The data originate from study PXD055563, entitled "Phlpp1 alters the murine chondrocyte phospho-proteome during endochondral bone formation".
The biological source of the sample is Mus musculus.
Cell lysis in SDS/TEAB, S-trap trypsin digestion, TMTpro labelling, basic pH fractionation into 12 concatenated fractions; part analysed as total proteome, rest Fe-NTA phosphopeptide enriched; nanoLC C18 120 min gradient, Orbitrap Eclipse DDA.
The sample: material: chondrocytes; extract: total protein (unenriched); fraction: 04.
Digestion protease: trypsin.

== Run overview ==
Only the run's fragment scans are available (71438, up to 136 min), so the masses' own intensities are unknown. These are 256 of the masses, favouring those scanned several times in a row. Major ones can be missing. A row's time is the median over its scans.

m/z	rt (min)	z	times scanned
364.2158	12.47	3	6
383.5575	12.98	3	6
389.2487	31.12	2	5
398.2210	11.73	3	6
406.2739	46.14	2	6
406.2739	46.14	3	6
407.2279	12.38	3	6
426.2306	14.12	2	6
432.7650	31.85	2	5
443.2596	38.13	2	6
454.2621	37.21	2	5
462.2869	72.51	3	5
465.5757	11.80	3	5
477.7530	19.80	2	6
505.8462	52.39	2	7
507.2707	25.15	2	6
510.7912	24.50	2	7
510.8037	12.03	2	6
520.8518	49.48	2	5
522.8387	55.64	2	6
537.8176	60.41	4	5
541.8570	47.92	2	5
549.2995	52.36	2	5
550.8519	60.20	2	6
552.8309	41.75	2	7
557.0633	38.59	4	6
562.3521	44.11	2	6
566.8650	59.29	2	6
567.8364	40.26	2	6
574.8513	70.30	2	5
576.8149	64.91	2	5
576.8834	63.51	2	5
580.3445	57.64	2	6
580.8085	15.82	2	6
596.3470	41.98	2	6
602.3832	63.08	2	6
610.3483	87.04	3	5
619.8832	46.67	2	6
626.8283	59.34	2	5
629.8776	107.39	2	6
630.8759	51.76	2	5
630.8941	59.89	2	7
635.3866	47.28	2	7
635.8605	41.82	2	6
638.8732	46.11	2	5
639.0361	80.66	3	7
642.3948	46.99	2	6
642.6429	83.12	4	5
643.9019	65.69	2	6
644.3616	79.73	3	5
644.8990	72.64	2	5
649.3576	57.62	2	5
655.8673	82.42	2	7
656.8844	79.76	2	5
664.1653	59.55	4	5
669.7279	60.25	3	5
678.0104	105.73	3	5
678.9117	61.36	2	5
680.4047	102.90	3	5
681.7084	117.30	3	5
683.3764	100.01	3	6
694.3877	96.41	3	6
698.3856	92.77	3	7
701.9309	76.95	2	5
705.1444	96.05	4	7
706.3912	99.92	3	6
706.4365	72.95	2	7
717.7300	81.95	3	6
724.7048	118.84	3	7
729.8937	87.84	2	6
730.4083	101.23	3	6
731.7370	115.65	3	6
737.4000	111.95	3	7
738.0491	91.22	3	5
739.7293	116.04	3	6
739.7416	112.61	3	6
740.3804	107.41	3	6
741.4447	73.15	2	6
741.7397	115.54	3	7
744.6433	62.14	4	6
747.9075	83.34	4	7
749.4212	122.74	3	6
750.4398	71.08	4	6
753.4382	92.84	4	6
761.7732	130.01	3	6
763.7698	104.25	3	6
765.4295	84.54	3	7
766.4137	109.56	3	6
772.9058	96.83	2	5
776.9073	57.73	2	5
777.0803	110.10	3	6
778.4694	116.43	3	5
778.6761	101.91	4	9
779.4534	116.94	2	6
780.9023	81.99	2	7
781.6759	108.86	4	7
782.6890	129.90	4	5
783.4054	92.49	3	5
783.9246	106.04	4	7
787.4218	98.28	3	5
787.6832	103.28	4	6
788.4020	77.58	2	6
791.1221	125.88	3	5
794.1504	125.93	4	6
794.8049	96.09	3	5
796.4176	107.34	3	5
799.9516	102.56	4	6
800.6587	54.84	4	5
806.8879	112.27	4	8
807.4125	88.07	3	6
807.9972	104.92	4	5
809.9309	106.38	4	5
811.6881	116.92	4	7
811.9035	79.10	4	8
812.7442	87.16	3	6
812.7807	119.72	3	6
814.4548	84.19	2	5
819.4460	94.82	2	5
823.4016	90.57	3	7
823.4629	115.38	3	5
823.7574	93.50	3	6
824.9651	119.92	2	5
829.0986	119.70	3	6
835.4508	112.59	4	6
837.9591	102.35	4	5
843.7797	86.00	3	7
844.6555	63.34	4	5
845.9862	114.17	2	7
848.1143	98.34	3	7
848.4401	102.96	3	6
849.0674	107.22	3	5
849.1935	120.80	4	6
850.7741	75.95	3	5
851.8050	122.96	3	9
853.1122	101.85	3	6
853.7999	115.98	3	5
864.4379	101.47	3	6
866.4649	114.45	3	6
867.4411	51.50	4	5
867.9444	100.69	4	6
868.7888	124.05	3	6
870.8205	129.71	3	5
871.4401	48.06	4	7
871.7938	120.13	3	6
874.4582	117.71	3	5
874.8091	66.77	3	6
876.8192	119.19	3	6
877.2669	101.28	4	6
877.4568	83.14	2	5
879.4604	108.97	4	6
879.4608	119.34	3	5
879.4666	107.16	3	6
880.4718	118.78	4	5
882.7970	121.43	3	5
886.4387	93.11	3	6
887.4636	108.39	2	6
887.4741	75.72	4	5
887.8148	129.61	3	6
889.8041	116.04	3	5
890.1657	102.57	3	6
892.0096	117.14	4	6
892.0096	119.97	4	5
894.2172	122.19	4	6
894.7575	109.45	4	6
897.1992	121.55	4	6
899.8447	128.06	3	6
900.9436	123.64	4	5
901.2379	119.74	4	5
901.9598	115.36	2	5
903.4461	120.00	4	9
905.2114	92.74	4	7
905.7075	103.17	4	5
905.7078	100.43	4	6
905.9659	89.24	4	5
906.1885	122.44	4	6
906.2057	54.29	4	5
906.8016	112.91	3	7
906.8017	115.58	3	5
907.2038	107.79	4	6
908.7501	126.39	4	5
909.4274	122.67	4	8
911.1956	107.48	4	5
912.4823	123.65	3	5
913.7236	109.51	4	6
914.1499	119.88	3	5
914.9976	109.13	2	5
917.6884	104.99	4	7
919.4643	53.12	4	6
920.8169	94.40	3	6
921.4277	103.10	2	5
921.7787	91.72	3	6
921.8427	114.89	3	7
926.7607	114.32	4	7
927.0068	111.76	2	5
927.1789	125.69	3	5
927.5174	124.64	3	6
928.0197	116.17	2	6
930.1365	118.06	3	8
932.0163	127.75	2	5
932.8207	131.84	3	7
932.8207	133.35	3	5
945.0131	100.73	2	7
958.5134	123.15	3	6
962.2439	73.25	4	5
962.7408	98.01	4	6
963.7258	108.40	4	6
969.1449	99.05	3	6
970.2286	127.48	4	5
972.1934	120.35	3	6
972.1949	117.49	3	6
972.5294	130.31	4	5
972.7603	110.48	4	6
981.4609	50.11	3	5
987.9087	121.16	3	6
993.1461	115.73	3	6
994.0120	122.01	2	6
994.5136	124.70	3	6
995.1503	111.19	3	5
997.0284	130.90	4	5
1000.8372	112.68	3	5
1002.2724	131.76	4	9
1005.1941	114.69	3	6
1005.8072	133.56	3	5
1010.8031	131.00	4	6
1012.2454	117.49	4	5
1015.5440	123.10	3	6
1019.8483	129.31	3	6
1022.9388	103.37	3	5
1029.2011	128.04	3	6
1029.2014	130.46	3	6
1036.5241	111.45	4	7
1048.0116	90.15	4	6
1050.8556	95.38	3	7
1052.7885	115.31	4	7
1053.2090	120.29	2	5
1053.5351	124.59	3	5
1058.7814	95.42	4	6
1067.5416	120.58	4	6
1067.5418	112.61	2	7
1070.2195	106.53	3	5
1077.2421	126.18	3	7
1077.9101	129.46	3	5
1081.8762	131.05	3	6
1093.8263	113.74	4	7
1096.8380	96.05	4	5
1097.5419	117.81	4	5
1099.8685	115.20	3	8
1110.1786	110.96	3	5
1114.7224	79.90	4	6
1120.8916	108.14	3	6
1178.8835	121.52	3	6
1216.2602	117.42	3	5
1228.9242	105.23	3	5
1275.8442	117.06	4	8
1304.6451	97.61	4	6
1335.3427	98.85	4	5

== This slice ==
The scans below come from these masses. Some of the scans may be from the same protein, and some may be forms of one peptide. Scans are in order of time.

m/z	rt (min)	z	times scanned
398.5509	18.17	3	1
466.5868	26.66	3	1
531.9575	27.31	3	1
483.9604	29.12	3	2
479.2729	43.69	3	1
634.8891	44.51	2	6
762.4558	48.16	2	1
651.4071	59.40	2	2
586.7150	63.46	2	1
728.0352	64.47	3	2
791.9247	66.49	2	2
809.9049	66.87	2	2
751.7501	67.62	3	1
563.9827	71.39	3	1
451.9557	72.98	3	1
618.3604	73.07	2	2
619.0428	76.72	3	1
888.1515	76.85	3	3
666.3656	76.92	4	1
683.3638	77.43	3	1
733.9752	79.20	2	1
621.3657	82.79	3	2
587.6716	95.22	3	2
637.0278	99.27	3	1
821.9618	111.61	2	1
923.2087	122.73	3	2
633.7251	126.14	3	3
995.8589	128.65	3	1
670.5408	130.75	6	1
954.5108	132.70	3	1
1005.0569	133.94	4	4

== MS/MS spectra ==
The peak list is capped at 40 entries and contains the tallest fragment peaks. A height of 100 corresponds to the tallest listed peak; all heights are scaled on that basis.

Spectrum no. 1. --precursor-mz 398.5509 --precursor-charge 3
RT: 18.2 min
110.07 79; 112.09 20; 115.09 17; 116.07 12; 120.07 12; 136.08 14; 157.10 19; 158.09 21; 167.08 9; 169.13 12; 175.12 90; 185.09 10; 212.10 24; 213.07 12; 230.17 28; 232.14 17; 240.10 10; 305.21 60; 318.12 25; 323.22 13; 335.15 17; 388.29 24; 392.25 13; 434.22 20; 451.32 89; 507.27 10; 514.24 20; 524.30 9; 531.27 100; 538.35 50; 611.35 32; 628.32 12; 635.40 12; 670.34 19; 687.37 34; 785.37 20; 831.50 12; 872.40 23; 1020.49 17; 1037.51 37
Explained peaks: {"175.12": "y1 +R", "335.15": "y2 +C(+57.02)", "434.22": "y3 +V", "531.27": "y4 +P", "687.37": "y5 +R", "392.25": "b1 +(+304.21)-S", "507.27": "b2 +D", "158.09": "y1-NH3", "318.12": "y2-NH3", "514.24": "y4-NH3", "670.34": "y5-NH3", "785.37": "y6-NH3", "112.09": "imm R-NH3", "305.21": "cleaved tag"}
Interpretation: (+304.21)-SDRPVC(+57.02)R - 99%
From: Proline-rich protein 3 (Prr3, Q811B5)

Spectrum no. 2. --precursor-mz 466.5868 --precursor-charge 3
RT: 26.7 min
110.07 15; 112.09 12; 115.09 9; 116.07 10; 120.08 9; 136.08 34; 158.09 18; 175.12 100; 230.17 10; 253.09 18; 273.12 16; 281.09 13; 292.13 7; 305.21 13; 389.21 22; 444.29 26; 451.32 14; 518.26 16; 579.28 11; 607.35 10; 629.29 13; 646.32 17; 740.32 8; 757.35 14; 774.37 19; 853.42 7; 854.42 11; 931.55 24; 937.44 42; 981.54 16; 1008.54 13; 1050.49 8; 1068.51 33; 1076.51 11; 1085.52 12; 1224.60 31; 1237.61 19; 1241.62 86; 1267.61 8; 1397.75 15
Explained peaks: {"175.12": "y1 +R", "389.21": "y3 +VD", "518.26": "y4 +E", "646.32": "y5 +Q", "774.37": "y6 +Q", "937.44": "y7 +Y", "158.09": "y1-NH3", "273.12": "y2-NH3", "629.29": "y5-NH3", "757.35": "y6-NH3", "607.35": "b2-NH3", "1397.75": "prec", "292.13": "YQ internal", "112.09": "imm R-NH3", "136.08": "imm Y", "305.21": "cleaved tag"}
Interpretation: (+304.21)-RYQQEVDR - 99%
From: Kinesin-1 heavy chain (Kif5b, Q61768) (or a close relative)

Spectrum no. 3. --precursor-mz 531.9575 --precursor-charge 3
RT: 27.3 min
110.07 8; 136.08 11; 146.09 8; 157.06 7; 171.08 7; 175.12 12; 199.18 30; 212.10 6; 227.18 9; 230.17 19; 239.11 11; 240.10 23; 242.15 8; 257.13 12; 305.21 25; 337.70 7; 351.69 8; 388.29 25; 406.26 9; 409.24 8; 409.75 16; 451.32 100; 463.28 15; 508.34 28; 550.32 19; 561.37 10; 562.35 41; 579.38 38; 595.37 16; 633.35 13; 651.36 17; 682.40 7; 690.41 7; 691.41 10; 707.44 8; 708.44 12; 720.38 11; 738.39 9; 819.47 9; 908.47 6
Explained peaks: {"451.32": "y1 +K(+304.21)", "508.34": "y2 +G", "595.37": "y3 +S", "682.40": "y4 +S", "406.26": "b1 +(+304.21)-T", "463.28": "b2 +G", "550.32": "b3 +S", "651.36": "b4 +T", "738.39": "b5 +S", "633.35": "b4-H2O", "720.38": "b5-H2O", "305.21": "cleaved tag"}
Interpretation: (+304.21)-TGSTSSSSSGK(+304.21) - 99%
From: Echinoderm microtubule-associated protein-like 1 (Eml1, Q05BC3)

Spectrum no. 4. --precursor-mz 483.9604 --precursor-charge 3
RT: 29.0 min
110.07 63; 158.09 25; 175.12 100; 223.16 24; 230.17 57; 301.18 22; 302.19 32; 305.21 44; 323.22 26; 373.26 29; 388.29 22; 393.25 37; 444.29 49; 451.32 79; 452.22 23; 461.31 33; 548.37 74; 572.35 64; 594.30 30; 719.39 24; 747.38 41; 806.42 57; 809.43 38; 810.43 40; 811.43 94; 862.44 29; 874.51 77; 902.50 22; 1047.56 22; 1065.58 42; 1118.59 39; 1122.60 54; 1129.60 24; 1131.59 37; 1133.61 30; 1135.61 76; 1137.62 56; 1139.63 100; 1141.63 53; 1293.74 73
Explained peaks: {"451.32": "y1 +K(+304.21)", "548.37": "y2 +P", "461.31": "b1 +(+304.21)-R", "902.50": "b5", "572.35": "b2-NH3", "874.51": "a5", "305.21": "cleaved tag"}
Interpretation: (+304.21)-RQPSEPK(+304.21) - 90%
From: Ras-related protein Rab-22A (Rab22a, P35285)

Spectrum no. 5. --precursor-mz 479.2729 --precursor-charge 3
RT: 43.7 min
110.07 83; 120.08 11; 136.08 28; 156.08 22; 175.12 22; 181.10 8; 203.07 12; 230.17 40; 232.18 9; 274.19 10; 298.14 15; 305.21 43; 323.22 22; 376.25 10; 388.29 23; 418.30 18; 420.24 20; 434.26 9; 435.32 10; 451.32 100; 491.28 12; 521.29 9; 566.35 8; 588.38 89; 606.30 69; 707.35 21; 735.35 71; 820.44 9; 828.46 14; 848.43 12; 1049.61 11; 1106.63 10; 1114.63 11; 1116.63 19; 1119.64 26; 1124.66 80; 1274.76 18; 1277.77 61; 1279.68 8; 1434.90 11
Explained peaks: {"451.32": "y1 +K(+304.21)", "588.38": "y2 +H", "420.24": "b1 +(+304.21)-D", "491.28": "b2 +A", "606.30": "b3 +D", "735.35": "b4 +E", "848.43": "b5 +L", "707.35": "a4", "820.44": "a5", "110.07": "imm H", "305.21": "cleaved tag"}
Interpretation: (+304.21)-DADELHK(+304.21) - 70%; alternatively (+304.21)-DADEIHK(+304.21) - 30%
These differ only by I and L, which have the same mass.
From: Nuclear pore complex protein Nup50 (Nup50, Q9JIH2) (or a close relative)

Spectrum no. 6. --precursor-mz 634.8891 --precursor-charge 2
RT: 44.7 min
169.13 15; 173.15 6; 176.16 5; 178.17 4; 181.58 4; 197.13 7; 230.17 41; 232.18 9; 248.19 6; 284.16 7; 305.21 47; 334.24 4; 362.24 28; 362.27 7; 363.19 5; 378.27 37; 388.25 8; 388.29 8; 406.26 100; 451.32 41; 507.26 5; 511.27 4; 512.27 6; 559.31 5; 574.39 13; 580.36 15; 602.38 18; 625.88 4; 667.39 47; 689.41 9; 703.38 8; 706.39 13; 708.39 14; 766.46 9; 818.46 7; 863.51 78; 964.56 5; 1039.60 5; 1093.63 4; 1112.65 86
Explained peaks: no ion series assigned
Interpretation: unassigned

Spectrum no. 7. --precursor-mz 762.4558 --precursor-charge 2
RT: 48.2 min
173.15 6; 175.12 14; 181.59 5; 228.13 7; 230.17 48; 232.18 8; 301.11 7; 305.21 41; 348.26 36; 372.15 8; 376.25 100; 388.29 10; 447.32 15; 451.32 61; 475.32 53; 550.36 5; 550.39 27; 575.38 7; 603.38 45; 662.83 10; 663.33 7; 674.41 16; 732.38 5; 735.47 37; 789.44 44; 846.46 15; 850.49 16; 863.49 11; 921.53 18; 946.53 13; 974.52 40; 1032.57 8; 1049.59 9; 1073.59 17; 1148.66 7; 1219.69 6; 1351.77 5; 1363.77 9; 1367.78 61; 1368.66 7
Explained peaks: {"451.32": "y1 +K(+304.21)", "550.39": "y2 +V", "735.47": "y4 +GQ", "850.49": "y5 +D", "921.53": "y6 +A", "1049.59": "y7 +Q", "1148.66": "y8 +V", "376.25": "b1 +(+304.21)-A", "475.32": "b2 +V", "603.38": "b3 +Q", "674.41": "b4 +A", "789.44": "b5 +D", "846.46": "b6 +G", "974.52": "b7 +Q", "1073.59": "b8 +V", "1032.57": "y7-NH3", "348.26": "a1", "447.32": "a2", "575.38": "a3", "946.53": "a7", "228.13": "VQ internal", "301.11": "DGQ internal", "372.15": "QADG internal", "305.21": "cleaved tag"}
Interpretation: (+304.21)-AVQADGQVK(+304.21) - 99%
From: Programmed cell death 6-interacting protein (Pdcd6ip, Q9WU78)

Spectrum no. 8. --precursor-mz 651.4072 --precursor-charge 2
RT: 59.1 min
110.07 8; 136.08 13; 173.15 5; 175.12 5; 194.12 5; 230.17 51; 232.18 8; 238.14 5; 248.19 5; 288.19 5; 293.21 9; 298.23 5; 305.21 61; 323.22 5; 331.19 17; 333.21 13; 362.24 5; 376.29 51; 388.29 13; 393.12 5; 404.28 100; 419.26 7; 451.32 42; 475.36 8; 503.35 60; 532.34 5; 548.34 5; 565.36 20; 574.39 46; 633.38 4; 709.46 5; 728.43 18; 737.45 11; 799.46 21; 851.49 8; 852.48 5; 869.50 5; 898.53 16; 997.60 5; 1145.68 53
Explained peaks: {"451.32": "y1 +K(+304.21)", "362.24": "b1 +(+304.21)-G", "419.26": "b2 +G", "532.34": "b3 +L", "851.49": "b6 +TAF", "305.21": "cleaved tag"}
Interpretation: (+304.21)-GGLTAFK(+304.21) - 55%
From: Lysozyme g-like protein 2 (Lyg2, Q3V1I0), if the peptide is right

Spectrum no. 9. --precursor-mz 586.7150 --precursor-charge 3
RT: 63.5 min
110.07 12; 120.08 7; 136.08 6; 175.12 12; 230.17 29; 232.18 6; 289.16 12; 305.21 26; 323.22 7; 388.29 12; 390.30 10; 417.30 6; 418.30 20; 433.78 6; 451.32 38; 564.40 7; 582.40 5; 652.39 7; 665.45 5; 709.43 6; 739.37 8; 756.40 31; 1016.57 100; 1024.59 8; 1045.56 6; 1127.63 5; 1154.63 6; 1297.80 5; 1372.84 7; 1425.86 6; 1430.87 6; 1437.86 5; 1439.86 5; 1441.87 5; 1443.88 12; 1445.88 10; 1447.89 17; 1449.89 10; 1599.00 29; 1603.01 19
Explained peaks: {"451.32": "y1 +K(+304.21)", "564.40": "y2 +L", "665.45": "y3 +T", "433.78": "b2++ +(+304.21)-K(+304.21)E", "305.21": "cleaved tag"}
Interpretation: (+304.21)-K(+304.21)ELNTLK(+304.21) - 90%
From: Protein CASP (Cux1, P70403)

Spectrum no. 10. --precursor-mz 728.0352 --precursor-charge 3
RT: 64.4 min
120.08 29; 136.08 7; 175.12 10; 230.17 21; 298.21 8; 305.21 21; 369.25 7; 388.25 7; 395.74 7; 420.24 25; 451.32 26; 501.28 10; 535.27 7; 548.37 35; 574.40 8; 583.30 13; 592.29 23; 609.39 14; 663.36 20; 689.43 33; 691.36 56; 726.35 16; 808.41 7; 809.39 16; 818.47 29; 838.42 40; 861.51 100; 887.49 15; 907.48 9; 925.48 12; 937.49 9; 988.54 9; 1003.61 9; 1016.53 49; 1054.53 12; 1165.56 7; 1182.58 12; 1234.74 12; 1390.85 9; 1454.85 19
Explained peaks: {"451.32": "y1 +K(+304.21)", "609.39": "y3 +GT", "574.40": "b2 +(+304.21)-RL", "689.43": "b3 +D", "818.47": "b4 +E", "120.08": "imm F", "305.21": "cleaved tag"}
Interpretation: (+304.21)-RLDEC(+47.98)EEAFQGTK(+304.21) - 35%
From: Proteasome activator complex subunit 3 (Psme3, P61290), if the peptide is right

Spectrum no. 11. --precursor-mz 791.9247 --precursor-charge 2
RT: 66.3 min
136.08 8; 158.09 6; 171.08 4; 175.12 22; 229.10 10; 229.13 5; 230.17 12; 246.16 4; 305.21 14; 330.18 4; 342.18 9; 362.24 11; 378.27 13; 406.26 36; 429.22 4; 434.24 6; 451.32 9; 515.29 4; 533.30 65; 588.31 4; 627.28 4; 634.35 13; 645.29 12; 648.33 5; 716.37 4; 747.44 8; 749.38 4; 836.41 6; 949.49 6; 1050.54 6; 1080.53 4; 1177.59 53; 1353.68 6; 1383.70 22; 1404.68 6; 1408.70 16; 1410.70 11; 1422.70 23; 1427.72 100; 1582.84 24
Explained peaks: {"175.12": "y1 +R", "246.16": "y2 +A", "434.24": "y4 +ST", "533.30": "y5 +V", "648.33": "y6 +D", "749.38": "y7 +T", "836.41": "y8 +S", "949.49": "y9 +L", "1080.53": "y10 +M", "1177.59": "y11 +P", "406.26": "b1 +(+304.21)-T", "634.35": "b3 +PM", "747.44": "b4 +L", "1050.54": "b7 +STD", "158.09": "y1-NH3", "229.13": "y2-NH3", "330.18": "y3-NH3", "515.29": "y5-H2O", "378.27": "a1", "1582.84": "prec", "229.10": "PM internal", "342.18": "PML internal", "429.22": "PMLS internal", "645.29": "PMLSTD internal", "305.21": "cleaved tag"}
Interpretation: (+304.21)-TPMLSTDVSTAR - 99%
From: Tenascin (Tnc, Q80YX1)

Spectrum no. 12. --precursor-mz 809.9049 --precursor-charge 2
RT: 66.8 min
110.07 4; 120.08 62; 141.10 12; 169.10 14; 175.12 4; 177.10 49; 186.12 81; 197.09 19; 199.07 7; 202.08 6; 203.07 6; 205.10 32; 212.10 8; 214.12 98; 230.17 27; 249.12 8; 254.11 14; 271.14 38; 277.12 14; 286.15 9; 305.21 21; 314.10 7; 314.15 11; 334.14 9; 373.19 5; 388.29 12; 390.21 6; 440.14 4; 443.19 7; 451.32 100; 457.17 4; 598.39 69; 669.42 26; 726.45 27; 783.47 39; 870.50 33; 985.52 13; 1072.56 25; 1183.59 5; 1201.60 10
Explained peaks: {"451.32": "y1 +K(+304.21)", "598.39": "y2 +F", "669.42": "y3 +A", "726.45": "y4 +G", "783.47": "y5 +G", "870.50": "y6 +S", "985.52": "y7 +D", "1072.56": "y8 +S", "1201.60": "y9 +E", "214.12": "b2 +NV", "271.14": "b3 +G", "1183.59": "y9-H2O", "197.09": "b2-NH3", "254.11": "b3-NH3", "186.12": "a2", "177.10": "GF-CO internal", "202.08": "SGG internal", "203.07": "SD internal", "205.10": "GF internal", "249.12": "FE-CO internal", "277.12": "FE internal", "334.14": "GFE internal", "120.08": "imm F", "305.21": "cleaved tag"}
Interpretation: NVGFESDSGGAFK(+304.21) - 99%
From: Nuclear pore complex protein Nup50 (Nup50, Q9JIH2)

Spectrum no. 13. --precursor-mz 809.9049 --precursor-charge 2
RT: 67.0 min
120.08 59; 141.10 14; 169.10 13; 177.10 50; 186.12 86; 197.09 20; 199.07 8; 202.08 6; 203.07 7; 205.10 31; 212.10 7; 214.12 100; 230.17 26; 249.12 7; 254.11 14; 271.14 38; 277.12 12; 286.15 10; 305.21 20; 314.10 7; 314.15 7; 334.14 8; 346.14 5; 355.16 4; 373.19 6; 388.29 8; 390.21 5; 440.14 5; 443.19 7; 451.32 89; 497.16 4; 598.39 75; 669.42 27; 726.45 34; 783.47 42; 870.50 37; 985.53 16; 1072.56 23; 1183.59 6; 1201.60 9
Same precursor as scan 12 and at about the same time. Recurring here: scan 12's y2, y3, y4, y5, y6, y7, y8 and y9.
Explained peaks: {"451.32": "y1 +K(+304.21)", "598.39": "y2 +F", "669.42": "y3 +A", "726.45": "y4 +G", "783.47": "y5 +G", "870.50": "y6 +S", "985.53": "y7 +D", "1072.56": "y8 +S", "1201.60": "y9 +E", "214.12": "b2 +NV", "271.14": "b3 +G", "1183.59": "y9-H2O", "197.09": "b2-NH3", "254.11": "b3-NH3", "186.12": "a2", "177.10": "GF-CO internal", "202.08": "SGG internal", "203.07": "SD internal", "205.10": "GF internal", "249.12": "FE-CO internal", "277.12": "FE internal", "334.14": "GFE internal", "120.08": "imm F", "305.21": "cleaved tag"}
Interpretation: NVGFESDSGGAFK(+304.21) - 99%
From: Nuclear pore complex protein Nup50 (Nup50, Q9JIH2)

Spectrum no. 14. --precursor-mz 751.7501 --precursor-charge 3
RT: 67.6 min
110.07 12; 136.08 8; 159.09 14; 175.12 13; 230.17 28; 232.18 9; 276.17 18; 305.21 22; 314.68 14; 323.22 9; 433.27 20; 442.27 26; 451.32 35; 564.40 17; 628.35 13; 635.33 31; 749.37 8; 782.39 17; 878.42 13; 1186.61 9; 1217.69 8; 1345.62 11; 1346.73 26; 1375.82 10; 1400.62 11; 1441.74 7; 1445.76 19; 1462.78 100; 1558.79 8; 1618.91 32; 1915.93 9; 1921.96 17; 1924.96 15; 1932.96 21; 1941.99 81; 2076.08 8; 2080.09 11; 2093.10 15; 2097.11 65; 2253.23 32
Explained peaks: {"451.32": "y1 +K(+304.21)", "564.40": "y2 +L", "1375.82": "y9", "1618.91": "y11 +NE", "433.27": "b1 +(+304.21)-Q", "635.33": "b3 +SN(+0.98)", "749.37": "b4 +N", "878.42": "b5 +E", "2253.23": "prec", "305.21": "cleaved tag"}
Interpretation: (+304.21)-QSN(+0.98)NEANLREEVLK(+304.21) - 80%
From: Programmed cell death 6-interacting protein (Pdcd6ip, Q9WU78), if the peptide is right

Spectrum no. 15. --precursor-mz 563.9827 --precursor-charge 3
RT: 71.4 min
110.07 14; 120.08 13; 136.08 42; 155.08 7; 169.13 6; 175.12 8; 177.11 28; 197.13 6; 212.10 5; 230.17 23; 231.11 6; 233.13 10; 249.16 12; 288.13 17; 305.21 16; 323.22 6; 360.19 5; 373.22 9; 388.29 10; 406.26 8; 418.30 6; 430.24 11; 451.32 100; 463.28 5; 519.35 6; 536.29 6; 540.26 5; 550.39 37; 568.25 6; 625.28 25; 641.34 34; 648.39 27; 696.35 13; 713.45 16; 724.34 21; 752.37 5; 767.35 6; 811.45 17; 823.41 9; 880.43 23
Explained peaks: {"451.32": "y1 +K(+304.21)", "550.39": "y2 +V", "713.45": "y3 +Y", "568.25": "b5", "625.28": "b6 +G", "724.34": "b7 +V", "823.41": "b8 +V", "880.43": "b9 +G", "540.26": "a5", "696.35": "a7", "155.08": "GP internal", "360.19": "PYV internal", "110.07": "imm H", "136.08": "imm Y", "305.21": "cleaved tag"}
Interpretation: IDAMHGVVGPYVK(+304.21) - 99%
From: Phosphoglucomutase-1 (Pgm1, Q9D0F9)

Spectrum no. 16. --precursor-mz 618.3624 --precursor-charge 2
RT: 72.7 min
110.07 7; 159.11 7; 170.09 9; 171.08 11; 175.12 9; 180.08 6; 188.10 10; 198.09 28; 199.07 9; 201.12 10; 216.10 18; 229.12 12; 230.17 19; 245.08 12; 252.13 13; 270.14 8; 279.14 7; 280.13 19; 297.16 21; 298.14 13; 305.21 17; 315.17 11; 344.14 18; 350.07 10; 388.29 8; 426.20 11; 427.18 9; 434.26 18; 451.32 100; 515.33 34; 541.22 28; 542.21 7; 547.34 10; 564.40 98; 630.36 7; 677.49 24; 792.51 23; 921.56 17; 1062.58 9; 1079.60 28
Explained peaks: {"451.32": "y1 +K(+304.21)", "564.40": "y2 +L", "677.49": "y3 +I", "792.51": "y4 +D", "921.56": "y5 +E", "216.10": "b2 +QS", "315.17": "b3 +V", "198.09": "b2-H2O", "199.07": "b2-NH3", "297.16": "b3-H2O", "298.14": "b3-NH3", "426.20": "b4-H2O", "427.18": "b4-NH3", "541.22": "b5-H2O", "542.21": "b5-NH3", "188.10": "a2", "201.12": "VE-CO internal", "229.12": "VE internal", "245.08": "ED internal", "344.14": "VED internal", "305.21": "cleaved tag"}
Interpretation: QSVEDILK(+304.21) - 99%
From: Phosphoglucomutase-1 (Pgm1, Q9D0F9)

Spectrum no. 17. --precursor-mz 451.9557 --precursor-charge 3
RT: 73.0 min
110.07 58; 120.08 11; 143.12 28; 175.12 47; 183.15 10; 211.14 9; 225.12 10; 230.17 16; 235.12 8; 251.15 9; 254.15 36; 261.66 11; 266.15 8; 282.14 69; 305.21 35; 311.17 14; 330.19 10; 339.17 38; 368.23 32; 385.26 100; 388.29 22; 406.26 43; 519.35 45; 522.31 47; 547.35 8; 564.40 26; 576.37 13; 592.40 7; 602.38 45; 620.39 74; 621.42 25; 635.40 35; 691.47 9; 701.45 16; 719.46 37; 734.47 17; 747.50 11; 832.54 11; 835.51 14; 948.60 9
Explained peaks: {"175.12": "y1 +R", "385.26": "y3 +PL", "522.31": "y4 +H", "261.66": "y4++", "635.40": "y5 +L", "734.47": "y6 +V", "835.51": "y7 +T", "948.60": "y8 +L", "406.26": "b1 +(+304.21)-T", "519.35": "b2 +L", "620.39": "b3 +T", "719.46": "b4 +V", "832.54": "b5 +L", "368.23": "y3-NH3", "602.38": "b3-H2O", "701.45": "b4-H2O", "592.40": "a3", "691.47": "a4", "183.15": "PL-CO internal", "211.14": "PL internal", "235.12": "HP internal", "251.15": "LH internal", "110.07": "imm H", "305.21": "cleaved tag"}
Interpretation: (+304.21)-TLTVLHPLR - 99%
From: Protein YIPF5 (Yipf5, Q9EQQ2)

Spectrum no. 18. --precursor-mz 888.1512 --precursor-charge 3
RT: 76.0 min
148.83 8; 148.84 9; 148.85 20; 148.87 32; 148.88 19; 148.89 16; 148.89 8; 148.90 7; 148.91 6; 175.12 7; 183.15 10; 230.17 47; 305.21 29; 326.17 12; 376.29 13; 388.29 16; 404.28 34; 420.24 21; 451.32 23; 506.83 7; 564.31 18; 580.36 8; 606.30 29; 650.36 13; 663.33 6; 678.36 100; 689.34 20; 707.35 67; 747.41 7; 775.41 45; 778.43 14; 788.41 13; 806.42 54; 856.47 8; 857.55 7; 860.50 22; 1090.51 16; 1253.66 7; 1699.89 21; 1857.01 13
Explained peaks: {"451.32": "y1 +K(+304.21)", "580.36": "y2 +E", "506.83": "y3++ +K(+304.21)", "1857.01": "y10", "420.24": "b1 +(+304.21)-N(+0.98)", "606.30": "b3 +GE", "707.35": "b4 +T", "806.42": "b5 +V", "689.34": "b4-H2O", "788.41": "b5-H2O", "778.43": "a5", "326.17": "PID internal", "305.21": "cleaved tag"}
Interpretation: (+304.21)-N(+0.98)GETVPIDEQFDK(+304.21)EK(+304.21) - 99%
From: Kinesin-1 heavy chain (Kif5b, Q61768)

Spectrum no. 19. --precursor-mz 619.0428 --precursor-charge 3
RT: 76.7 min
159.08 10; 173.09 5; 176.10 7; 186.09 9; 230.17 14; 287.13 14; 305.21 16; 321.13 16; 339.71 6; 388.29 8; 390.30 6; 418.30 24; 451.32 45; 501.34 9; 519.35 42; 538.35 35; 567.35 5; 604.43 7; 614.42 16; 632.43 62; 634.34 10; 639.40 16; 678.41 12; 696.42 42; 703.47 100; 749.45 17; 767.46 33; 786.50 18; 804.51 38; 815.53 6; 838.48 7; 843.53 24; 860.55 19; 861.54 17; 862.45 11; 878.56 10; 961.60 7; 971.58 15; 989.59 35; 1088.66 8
Explained peaks: {"451.32": "y1 +K(+304.21)", "538.35": "y2 +S", "639.40": "y3 +T", "696.42": "y4 +G", "767.46": "y5 +A", "418.30": "b1 +(+304.21)-I", "519.35": "b2 +T", "632.43": "b3 +I", "703.47": "b4 +A", "804.51": "b5 +T", "861.54": "b6 +G", "989.59": "b7 +Q", "1088.66": "b8 +V", "678.41": "y4-H2O", "339.71": "y4-H2O++", "749.45": "y5-H2O", "501.34": "b2-H2O", "614.42": "b3-H2O", "786.50": "b5-H2O", "843.53": "b6-H2O", "971.58": "b7-H2O", "390.30": "a1", "604.43": "a3", "961.60": "a7", "159.08": "TG internal", "173.09": "AT internal", "186.09": "GQ internal", "287.13": "TGQ internal", "305.21": "cleaved tag"}
Interpretation: (+304.21)-ITIATGQVAGTSK(+304.21) - 99%
From: Echinoderm microtubule-associated protein-like 1 (Eml1, Q05BC3)

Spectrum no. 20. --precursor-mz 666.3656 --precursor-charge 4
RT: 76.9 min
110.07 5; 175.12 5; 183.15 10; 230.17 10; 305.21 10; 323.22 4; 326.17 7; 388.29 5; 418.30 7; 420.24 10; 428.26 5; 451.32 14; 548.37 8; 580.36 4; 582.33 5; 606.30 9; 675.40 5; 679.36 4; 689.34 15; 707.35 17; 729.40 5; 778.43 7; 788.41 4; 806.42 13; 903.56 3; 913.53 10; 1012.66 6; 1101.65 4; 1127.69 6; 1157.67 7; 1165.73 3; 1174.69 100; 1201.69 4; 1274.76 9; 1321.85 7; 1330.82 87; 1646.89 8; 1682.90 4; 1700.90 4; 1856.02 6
Same neutral mass as scan 18, at another charge. Shared peaks include scan 18's b1, b3, b4, b5, y1 and y2.
Explained peaks: {"451.32": "y1 +K(+304.21)", "580.36": "y2 +E", "1012.66": "y3 +K(+304.21)", "1127.69": "y4 +D", "1274.76": "y5 +F", "1646.89": "y8 +DEQ", "729.40": "y13+++", "420.24": "b1 +(+304.21)-N(+0.98)", "606.30": "b3 +GE", "707.35": "b4 +T", "806.42": "b5 +V", "689.34": "b4-H2O", "788.41": "b5-H2O", "679.36": "a4", "778.43": "a5", "326.17": "PID internal", "305.21": "cleaved tag"}
Interpretation: (+304.21)-N(+0.98)GETVPIDEQFDK(+304.21)EK(+304.21) - 99%
From: Kinesin-1 heavy chain (Kif5b, Q61768)

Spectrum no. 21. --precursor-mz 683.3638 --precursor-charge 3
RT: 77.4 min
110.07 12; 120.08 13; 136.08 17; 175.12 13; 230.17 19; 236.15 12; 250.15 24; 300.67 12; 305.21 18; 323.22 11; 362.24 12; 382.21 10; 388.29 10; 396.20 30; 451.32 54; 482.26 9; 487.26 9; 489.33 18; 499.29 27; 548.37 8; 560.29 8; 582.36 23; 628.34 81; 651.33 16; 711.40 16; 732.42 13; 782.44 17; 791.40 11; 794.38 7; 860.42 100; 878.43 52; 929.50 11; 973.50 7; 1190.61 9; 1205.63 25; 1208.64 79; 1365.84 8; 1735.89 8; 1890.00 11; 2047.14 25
Explained peaks: {"451.32": "y1 +K(+304.21)", "582.36": "y2 +M", "711.40": "y3 +E", "782.44": "y4 +A", "929.50": "y5 +F", "362.24": "b1 +(+304.21)-G", "499.29": "b2 +H", "250.15": "b2++", "628.34": "b3 +E", "791.40": "b4 +Y", "396.20": "b4++", "878.43": "b5 +S", "560.29": "b7++ +IQ", "860.42": "b5-H2O", "973.50": "b6-H2O", "487.26": "b6-H2O++", "110.07": "imm H", "120.08": "imm F", "136.08": "imm Y", "305.21": "cleaved tag"}
Interpretation: (+304.21)-GHEYSIQFAEMK(+304.21) - 99%
From: Tenascin (Tnc, Q80YX1)

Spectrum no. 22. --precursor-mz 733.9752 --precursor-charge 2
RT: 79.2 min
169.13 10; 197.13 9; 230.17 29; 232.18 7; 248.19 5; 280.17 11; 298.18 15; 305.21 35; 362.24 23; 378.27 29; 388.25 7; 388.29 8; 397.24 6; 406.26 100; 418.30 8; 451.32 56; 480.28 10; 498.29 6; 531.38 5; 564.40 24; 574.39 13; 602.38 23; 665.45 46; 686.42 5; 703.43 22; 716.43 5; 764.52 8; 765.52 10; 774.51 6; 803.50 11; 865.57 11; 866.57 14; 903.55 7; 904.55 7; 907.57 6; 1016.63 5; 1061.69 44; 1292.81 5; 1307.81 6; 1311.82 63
Explained peaks: {"451.32": "y1 +K(+304.21)", "564.40": "y2 +L", "665.45": "y3 +T", "764.52": "y4 +V", "865.57": "y5 +T", "1061.69": "y7 +PV", "406.26": "b1 +(+304.21)-T", "602.38": "b3 +PV", "703.43": "b4 +T", "903.55": "b6 +VT", "1016.63": "b7 +L", "378.27": "a1", "574.39": "a3", "169.13": "PV-CO internal", "197.13": "PV internal", "280.17": "PVT-H2O internal", "298.18": "PVT internal", "397.24": "PVTV internal", "498.29": "PVTVT internal", "305.21": "cleaved tag", "904.55": "b6 isotope"}
Interpretation: (+304.21)-TPVTVTLK(+304.21) - 99%
From: Hypoxia up-regulated protein 1 (Hyou1, Q9JKR6)

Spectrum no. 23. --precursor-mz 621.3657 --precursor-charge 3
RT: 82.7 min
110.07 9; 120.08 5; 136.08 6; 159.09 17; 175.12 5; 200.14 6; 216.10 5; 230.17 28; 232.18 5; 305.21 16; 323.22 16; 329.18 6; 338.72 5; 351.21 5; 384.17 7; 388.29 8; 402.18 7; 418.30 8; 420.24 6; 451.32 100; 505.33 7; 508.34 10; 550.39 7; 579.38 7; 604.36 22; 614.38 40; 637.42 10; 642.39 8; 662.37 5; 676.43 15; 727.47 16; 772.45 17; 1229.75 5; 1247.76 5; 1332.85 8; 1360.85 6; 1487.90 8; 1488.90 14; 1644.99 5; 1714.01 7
Explained peaks: {"451.32": "y1 +K(+304.21)", "508.34": "y2 +G", "579.38": "y3 +A", "676.43": "y4 +P", "338.72": "y4++", "418.30": "b1 +(+304.21)-L", "604.36": "b3 +AD", "772.45": "b5 +PA", "305.21": "cleaved tag"}
Interpretation: (+304.21)-LADPAVSDLPAGK(+304.21) - 99%
From: Zinc finger protein 346 (Znf346, Q9R0B7)

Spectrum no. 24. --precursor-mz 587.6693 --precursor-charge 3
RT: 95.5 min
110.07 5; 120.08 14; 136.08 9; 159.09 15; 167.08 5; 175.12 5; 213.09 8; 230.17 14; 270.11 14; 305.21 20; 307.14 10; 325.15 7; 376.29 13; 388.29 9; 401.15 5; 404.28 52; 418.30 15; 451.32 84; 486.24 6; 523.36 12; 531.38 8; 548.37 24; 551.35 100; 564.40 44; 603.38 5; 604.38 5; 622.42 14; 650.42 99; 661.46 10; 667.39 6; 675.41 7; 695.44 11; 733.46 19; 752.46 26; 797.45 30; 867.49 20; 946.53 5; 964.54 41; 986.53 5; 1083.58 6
Explained peaks: {"451.32": "y1 +K(+304.21)", "564.40": "y2 +L", "695.44": "y3 +M", "752.46": "y4 +G", "867.49": "y5 +N(+0.98)", "964.54": "y6 +P", "404.28": "b1 +(+304.21)-V", "551.35": "b2 +F", "650.42": "b3 +V", "797.45": "b4 +M(+15.99)", "733.46": "b4-CH4SO", "376.29": "a1", "523.36": "a2", "622.42": "a3", "213.09": "PN(+0.98) internal", "270.11": "PN(+0.98)G internal", "401.15": "PN(+0.98)GM internal", "120.08": "imm F", "305.21": "cleaved tag"}
Interpretation: (+304.21)-VFVM(+15.99)PN(+0.98)GMLK(+304.21) - 99%
From: Proteasome activator complex subunit 3 (Psme3, P61290)

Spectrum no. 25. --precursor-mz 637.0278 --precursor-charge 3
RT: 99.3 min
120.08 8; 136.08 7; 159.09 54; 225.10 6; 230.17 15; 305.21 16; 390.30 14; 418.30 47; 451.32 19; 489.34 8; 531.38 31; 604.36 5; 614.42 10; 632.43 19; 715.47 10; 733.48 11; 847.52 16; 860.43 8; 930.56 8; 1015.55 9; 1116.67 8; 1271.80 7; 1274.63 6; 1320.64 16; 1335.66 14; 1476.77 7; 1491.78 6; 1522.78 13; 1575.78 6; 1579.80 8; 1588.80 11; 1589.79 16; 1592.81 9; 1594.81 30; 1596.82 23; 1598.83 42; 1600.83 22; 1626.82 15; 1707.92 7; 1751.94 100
Explained peaks: no ion series assigned
Interpretation: no peptide assigned

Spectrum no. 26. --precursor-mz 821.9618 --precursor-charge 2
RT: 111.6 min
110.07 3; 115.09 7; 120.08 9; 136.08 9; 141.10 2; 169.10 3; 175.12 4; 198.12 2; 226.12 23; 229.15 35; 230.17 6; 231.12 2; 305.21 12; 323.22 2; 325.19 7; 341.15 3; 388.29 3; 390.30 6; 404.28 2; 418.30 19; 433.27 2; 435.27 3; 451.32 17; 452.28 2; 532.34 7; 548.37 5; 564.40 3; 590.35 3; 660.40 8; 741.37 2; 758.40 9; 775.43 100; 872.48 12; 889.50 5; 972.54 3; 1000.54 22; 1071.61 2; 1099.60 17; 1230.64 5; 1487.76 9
Explained peaks: {"229.15": "y2 +PL", "418.30": "b1 +(+304.21)-I", "532.34": "b2 +N", "660.40": "b3 +Q", "775.43": "b4 +D", "872.48": "b5 +P", "1000.54": "b6 +Q", "1099.60": "b7 +V", "1230.64": "b8 +M", "758.40": "b4-NH3", "390.30": "a1", "972.54": "a6", "1071.61": "a7", "141.10": "AP-CO internal", "169.10": "AP internal", "198.12": "PQ-CO internal", "226.12": "PQ internal", "231.12": "VM internal", "325.19": "PQV internal", "341.15": "QDP internal", "305.21": "cleaved tag"}
Interpretation: (+304.21)-INQDPQVMLAPL - 99%
From: Phosphoglucomutase-1 (Pgm1, Q9D0F9)

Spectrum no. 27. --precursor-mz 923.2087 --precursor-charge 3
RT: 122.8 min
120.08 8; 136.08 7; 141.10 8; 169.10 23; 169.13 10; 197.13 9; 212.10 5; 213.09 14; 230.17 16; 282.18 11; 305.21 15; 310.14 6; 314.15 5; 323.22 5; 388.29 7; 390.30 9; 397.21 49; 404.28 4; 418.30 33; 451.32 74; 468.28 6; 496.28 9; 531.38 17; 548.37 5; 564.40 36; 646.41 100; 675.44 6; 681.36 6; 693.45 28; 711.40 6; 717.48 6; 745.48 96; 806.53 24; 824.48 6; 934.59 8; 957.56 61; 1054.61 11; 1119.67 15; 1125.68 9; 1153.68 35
Explained peaks: {"451.32": "y1 +K(+304.21)", "564.40": "y2 +I", "693.45": "y3 +E", "806.53": "y4 +L", "934.59": "y5 +Q", "1119.67": "y7 +GQ", "418.30": "b1 +(+304.21)-L", "531.38": "b2 +I", "646.41": "b3 +D", "745.48": "b4 +V", "957.56": "b6 +PD", "1054.61": "b7 +P", "1153.68": "b8 +V", "675.44": "y3-H2O", "390.30": "a1", "717.48": "a4", "1125.68": "a8", "141.10": "PA-CO internal", "169.10": "PA internal", "169.13": "VP-CO internal", "197.13": "VP internal", "213.09": "PD internal", "282.18": "PAL internal", "310.14": "PDP internal", "314.15": "GQQ internal", "397.21": "PALD internal", "496.28": "PALDV internal", "305.21": "cleaved tag"}
Interpretation: (+304.21)-LIDVPDPVPALDVGQQLEIK(+304.21) - 99%
From: Protein CASP (Cux1, P70403)

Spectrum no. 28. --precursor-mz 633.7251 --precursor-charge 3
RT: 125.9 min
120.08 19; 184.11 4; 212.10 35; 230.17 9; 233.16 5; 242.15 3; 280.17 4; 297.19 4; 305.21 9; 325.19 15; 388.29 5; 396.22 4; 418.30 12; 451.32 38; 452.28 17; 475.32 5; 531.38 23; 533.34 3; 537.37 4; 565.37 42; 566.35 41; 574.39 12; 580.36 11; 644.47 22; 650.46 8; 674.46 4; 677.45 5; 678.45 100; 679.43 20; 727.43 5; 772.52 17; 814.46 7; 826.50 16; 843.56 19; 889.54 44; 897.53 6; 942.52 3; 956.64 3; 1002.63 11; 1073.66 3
Explained peaks: {"451.32": "y1 +K(+304.21)", "566.35": "y2 +D", "679.43": "y3 +I", "826.50": "y4 +F", "897.53": "y5 +A", "452.28": "b1 +(+304.21)-F", "565.37": "b2 +L", "678.45": "b3 +I", "889.54": "b5 +PN", "1002.63": "b6 +L", "1073.66": "b7 +A", "537.37": "a2", "650.46": "a3", "184.11": "PN-CO internal", "212.10": "PN internal", "325.19": "IPN internal", "396.22": "PNLA internal", "120.08": "imm F", "305.21": "cleaved tag"}
Interpretation: (+304.21)-FLIPNLAFIDK(+304.21) - 99%
From: Protein NipSnap homolog 3B (Nipsnap3b, Q9CQE1)

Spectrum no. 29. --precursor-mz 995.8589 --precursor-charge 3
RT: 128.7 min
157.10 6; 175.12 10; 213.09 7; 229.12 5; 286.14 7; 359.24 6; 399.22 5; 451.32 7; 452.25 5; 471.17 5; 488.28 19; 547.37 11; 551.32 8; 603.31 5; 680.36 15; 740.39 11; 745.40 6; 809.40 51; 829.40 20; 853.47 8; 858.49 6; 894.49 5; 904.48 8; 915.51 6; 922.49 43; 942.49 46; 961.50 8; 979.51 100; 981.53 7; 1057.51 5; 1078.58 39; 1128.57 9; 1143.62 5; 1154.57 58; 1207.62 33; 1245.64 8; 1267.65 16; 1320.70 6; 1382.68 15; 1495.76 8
Explained peaks: {"175.12": "y1 +R", "359.24": "y3 +LA", "488.28": "y4 +E", "603.31": "y5 +D", "829.40": "y7 +PE", "942.49": "y8 +L", "1057.51": "y9 +D", "1154.57": "y10 +P", "1267.65": "y11 +L", "1382.68": "y12 +D", "1495.76": "y13 +L", "452.25": "b1 +(+304.21)-M(+15.99)", "551.32": "b2 +V", "680.36": "b3 +E", "809.40": "b4 +E", "922.49": "b5 +I", "979.51": "b6 +G", "1078.58": "b7 +V", "1207.62": "b8 +E", "1320.70": "b9 +L", "745.40": "b4-CH4SO", "858.49": "b5-CH4SO", "904.48": "b5-H2O", "915.51": "b6-CH4SO", "961.50": "b6-H2O", "1143.62": "b8-CH4SO", "894.49": "a5", "157.10": "GV internal", "213.09": "PD internal", "229.12": "VE internal", "286.14": "GVE internal", "399.22": "EIGV internal", "471.17": "PEDE internal"}
Interpretation: (+304.21)-M(+15.99)VEEIGVELAVLDLPDLPEDELAR - 99%
From: Hypoxia up-regulated protein 1 (Hyou1, Q9JKR6)

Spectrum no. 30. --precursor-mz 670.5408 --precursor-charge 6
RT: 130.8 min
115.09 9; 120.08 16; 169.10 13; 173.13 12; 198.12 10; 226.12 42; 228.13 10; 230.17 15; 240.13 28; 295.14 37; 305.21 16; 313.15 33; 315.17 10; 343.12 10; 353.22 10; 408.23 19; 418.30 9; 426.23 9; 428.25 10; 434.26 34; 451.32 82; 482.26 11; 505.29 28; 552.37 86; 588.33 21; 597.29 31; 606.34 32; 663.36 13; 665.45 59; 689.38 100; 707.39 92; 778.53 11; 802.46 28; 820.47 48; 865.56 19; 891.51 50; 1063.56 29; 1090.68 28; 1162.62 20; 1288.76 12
Explained peaks: {"451.32": "y1 +K(+304.21)", "552.37": "y2 +T", "665.45": "y3 +L", "778.53": "y4 +I", "865.56": "y5 +S", "1090.68": "y7 +PQ", "434.26": "b1 +(+304.21)-E", "505.29": "b2 +A", "606.34": "b3 +T", "707.39": "b4 +T", "820.47": "b5 +L", "891.51": "b6 +A", "1063.56": "b8 +N(+0.98)G", "1162.62": "b9 +V", "588.33": "b3-H2O", "689.38": "b4-H2O", "802.46": "b5-H2O", "169.10": "PA internal", "198.12": "PQ-CO internal", "226.12": "PQ internal", "228.13": "LN internal", "240.13": "PAA internal", "295.14": "PQS-H2O internal", "313.15": "PQS internal", "315.17": "SLN internal", "353.22": "LPAA internal", "426.23": "TVPQ internal", "428.25": "SLNL internal", "482.26": "PAAIE internal", "597.29": "PAAIED internal", "305.21": "cleaved tag"}
Interpretation: (+304.21)-EATTLAN(+0.98)GVLASLNLPAAIEDVSGDTVPQSILTK(+304.21) - 85%
From: Programmed cell death 6-interacting protein (Pdcd6ip, Q9WU78)

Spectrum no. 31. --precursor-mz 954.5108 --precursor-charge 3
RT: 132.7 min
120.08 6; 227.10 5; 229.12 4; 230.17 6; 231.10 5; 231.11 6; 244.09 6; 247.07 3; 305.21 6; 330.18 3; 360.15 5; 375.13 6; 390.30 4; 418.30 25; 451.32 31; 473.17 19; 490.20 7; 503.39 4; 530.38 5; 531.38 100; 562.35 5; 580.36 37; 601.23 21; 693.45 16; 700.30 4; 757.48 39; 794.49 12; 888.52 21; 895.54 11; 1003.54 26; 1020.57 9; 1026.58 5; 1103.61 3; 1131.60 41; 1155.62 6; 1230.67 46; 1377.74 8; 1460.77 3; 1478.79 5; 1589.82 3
Explained peaks: {"451.32": "y1 +K(+304.21)", "580.36": "y2 +E", "693.45": "y3 +L", "794.49": "y4 +T", "895.54": "y5 +T", "1026.58": "y6 +M", "1155.62": "y7 +E", "418.30": "b1 +(+304.21)-L", "531.38": "b2 +I", "757.48": "b4 +PE", "888.52": "b5 +M", "1003.54": "b6 +D", "1131.60": "b7 +Q", "1230.67": "b8 +V", "1377.74": "b9 +F", "1478.79": "b10 +T", "562.35": "y2-H2O", "1460.77": "b10-H2O", "1589.82": "b11-H2O", "390.30": "a1", "503.39": "a2", "1103.61": "a7", "227.10": "PE internal", "229.12": "EV internal", "231.10": "TE internal", "244.09": "DQ internal", "247.07": "MD internal", "375.13": "MDQ internal", "473.17": "PEMD internal", "601.23": "PEMDQ internal", "700.30": "PEMDQV internal", "120.08": "imm F", "305.21": "cleaved tag"}
Interpretation: (+304.21)-LIPEMDQVFTEVEMTTLEK(+304.21) - 99%
From: Hypoxia up-regulated protein 1 (Hyou1, Q9JKR6)

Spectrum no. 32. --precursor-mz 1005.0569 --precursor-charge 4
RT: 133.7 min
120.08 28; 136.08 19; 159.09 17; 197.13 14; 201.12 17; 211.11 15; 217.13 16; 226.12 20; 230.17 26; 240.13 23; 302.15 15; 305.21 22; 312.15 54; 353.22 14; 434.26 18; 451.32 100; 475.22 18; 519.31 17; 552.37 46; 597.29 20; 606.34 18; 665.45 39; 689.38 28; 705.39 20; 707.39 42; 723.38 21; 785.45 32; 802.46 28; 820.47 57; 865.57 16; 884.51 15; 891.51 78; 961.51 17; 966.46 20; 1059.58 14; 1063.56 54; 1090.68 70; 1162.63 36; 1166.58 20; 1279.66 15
Against scan 30, this peptide measures about 1.00 Da lighter. The peaks in common include that scan's b4, b5, b6, y1, y2, y3, y5 and y7.
Explained peaks: {"451.32": "y1 +K(+304.21)", "552.37": "y2 +T", "665.45": "y3 +L", "865.57": "y5 +SI", "1090.68": "y7 +PQ", "434.26": "b1 +(+304.21)-E", "606.34": "b3 +AT", "707.39": "b4 +T", "820.47": "b5 +L", "891.51": "b6 +A", "689.38": "b4-H2O", "802.46": "b5-H2O", "197.13": "VP internal", "201.12": "SL internal", "226.12": "PQ internal", "240.13": "PAA internal", "353.22": "LPAA internal", "597.29": "PAAIED internal", "305.21": "cleaved tag"}
Interpretation: (+304.21)-EATTLANGVLASLNLPAAIEDVSGDTVPQSILTK(+304.21) - 90%
From: Programmed cell death 6-interacting protein (Pdcd6ip, Q9WU78)

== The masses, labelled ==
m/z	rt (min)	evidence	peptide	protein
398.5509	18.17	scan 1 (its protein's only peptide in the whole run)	(+304.21)-SDRPVC(+57.02)R	Prr3 (rests on one peptide)
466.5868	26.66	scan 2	(+304.21)-RYQQEVDR	Kif5b (or a close relative)
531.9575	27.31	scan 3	(+304.21)-TGSTSSSSSGK(+304.21)	Eml1
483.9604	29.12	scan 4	(+304.21)-RQPSEPK(+304.21)	Rab22a
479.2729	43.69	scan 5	(+304.21)-DADELHK(+304.21) (I or L uncertain)	Nup50 (or a close relative)
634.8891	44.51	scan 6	no label	-
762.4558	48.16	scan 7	(+304.21)-AVQADGQVK(+304.21)	Pdcd6ip
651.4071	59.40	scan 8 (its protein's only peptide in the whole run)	(+304.21)-GGLTAFK(+304.21) (uncertain)	Lyg2, if the peptide is right (rests on one peptide)
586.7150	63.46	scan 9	(+304.21)-K(+304.21)ELNTLK(+304.21)	Cux1
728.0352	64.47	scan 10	(+304.21)-RLDEC(+47.98)EEAFQGTK(+304.21) (only a guess)	Psme3, if the peptide is right
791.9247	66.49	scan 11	(+304.21)-TPMLSTDVSTAR	Tnc
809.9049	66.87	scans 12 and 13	NVGFESDSGGAFK(+304.21)	Nup50
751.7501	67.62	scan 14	(+304.21)-QSN(+0.98)NEANLREEVLK(+304.21) (uncertain)	Pdcd6ip, if the peptide is right
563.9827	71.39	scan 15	IDAMHGVVGPYVK(+304.21)	Pgm1
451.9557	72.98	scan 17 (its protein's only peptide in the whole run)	(+304.21)-TLTVLHPLR	Yipf5 (rests on one peptide)
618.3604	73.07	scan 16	QSVEDILK(+304.21)	Pgm1
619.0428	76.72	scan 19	(+304.21)-ITIATGQVAGTSK(+304.21)	Eml1
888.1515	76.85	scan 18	(+304.21)-N(+0.98)GETVPIDEQFDK(+304.21)EK(+304.21)	Kif5b
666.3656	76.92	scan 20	(+304.21)-N(+0.98)GETVPIDEQFDK(+304.21)EK(+304.21)	Kif5b
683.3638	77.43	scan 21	(+304.21)-GHEYSIQFAEMK(+304.21)	Tnc
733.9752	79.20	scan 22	(+304.21)-TPVTVTLK(+304.21)	Hyou1
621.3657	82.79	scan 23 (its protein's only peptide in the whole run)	(+304.21)-LADPAVSDLPAGK(+304.21)	Znf346 (rests on one peptide)
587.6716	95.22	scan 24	(+304.21)-VFVM(+15.99)PN(+0.98)GMLK(+304.21)	Psme3
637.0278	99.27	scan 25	no label	-
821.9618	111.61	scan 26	(+304.21)-INQDPQVMLAPL	Pgm1
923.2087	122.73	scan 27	(+304.21)-LIDVPDPVPALDVGQQLEIK(+304.21)	Cux1
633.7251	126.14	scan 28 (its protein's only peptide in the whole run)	(+304.21)-FLIPNLAFIDK(+304.21)	Nipsnap3b (rests on one peptide)
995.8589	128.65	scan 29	(+304.21)-M(+15.99)VEEIGVELAVLDLPDLPEDELAR	Hyou1
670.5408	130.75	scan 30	(+304.21)-EATTLAN(+0.98)GVLASLNLPAAIEDVSGDTVPQSILTK(+304.21)	Pdcd6ip
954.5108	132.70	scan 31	(+304.21)-LIPEMDQVFTEVEMTTLEK(+304.21)	Hyou1
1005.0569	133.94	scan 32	(+304.21)-EATTLANGVLASLNLPAAIEDVSGDTVPQSILTK(+304.21)	Pdcd6ip

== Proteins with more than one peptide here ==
- Scans 2, 18 and 20: 2 peptides of Kinesin-1 heavy chain (Kif5b, Q61768). These scans cover residues 370-384 and 894-901 of its 963 residues. 1 of the peptides could also come from a close relative.
- Scans 3 and 19: 2 peptides of Echinoderm microtubule-associated protein-like 1 (Eml1, Q05BC3). These scans cover residues 157-167 and 283-295 of its 814 residues.
- Scans 5, 12 and 13: 2 peptides of Nuclear pore complex protein Nup50 (Nup50, Q9JIH2). These scans cover residues 47-59 and 452-458 of its 466 residues. 1 of the peptides could also come from a close relative.
- Scans 7, 30 and 32: 2 peptides of Programmed cell death 6-interacting protein (Pdcd6ip, Q9WU78). These scans cover residues 387-420 and 502-510 of its 869 residues. Scan 14 may belong here too.
- Scans 9 and 27: 2 peptides of Protein CASP (Cux1, P70403). These scans cover residues 96-115 and 367-373 of its 678 residues.
- Scans 11 and 21: 2 peptides of Tenascin (Tnc, Q80YX1). These scans cover residues 1335-1346 and 2083-2094 of its 2110 residues.
- Scans 15, 16 and 26: 3 peptides of Phosphoglucomutase-1 (Pgm1, Q9D0F9). These scans cover residues 222-234, 407-414 and 528-539 of its 562 residues.
- Scans 22, 29 and 31: 3 peptides of Hypoxia up-regulated protein 1 (Hyou1, Q9JKR6). These scans cover residues 68-75, 695-718 and 841-859 of its 999 residues.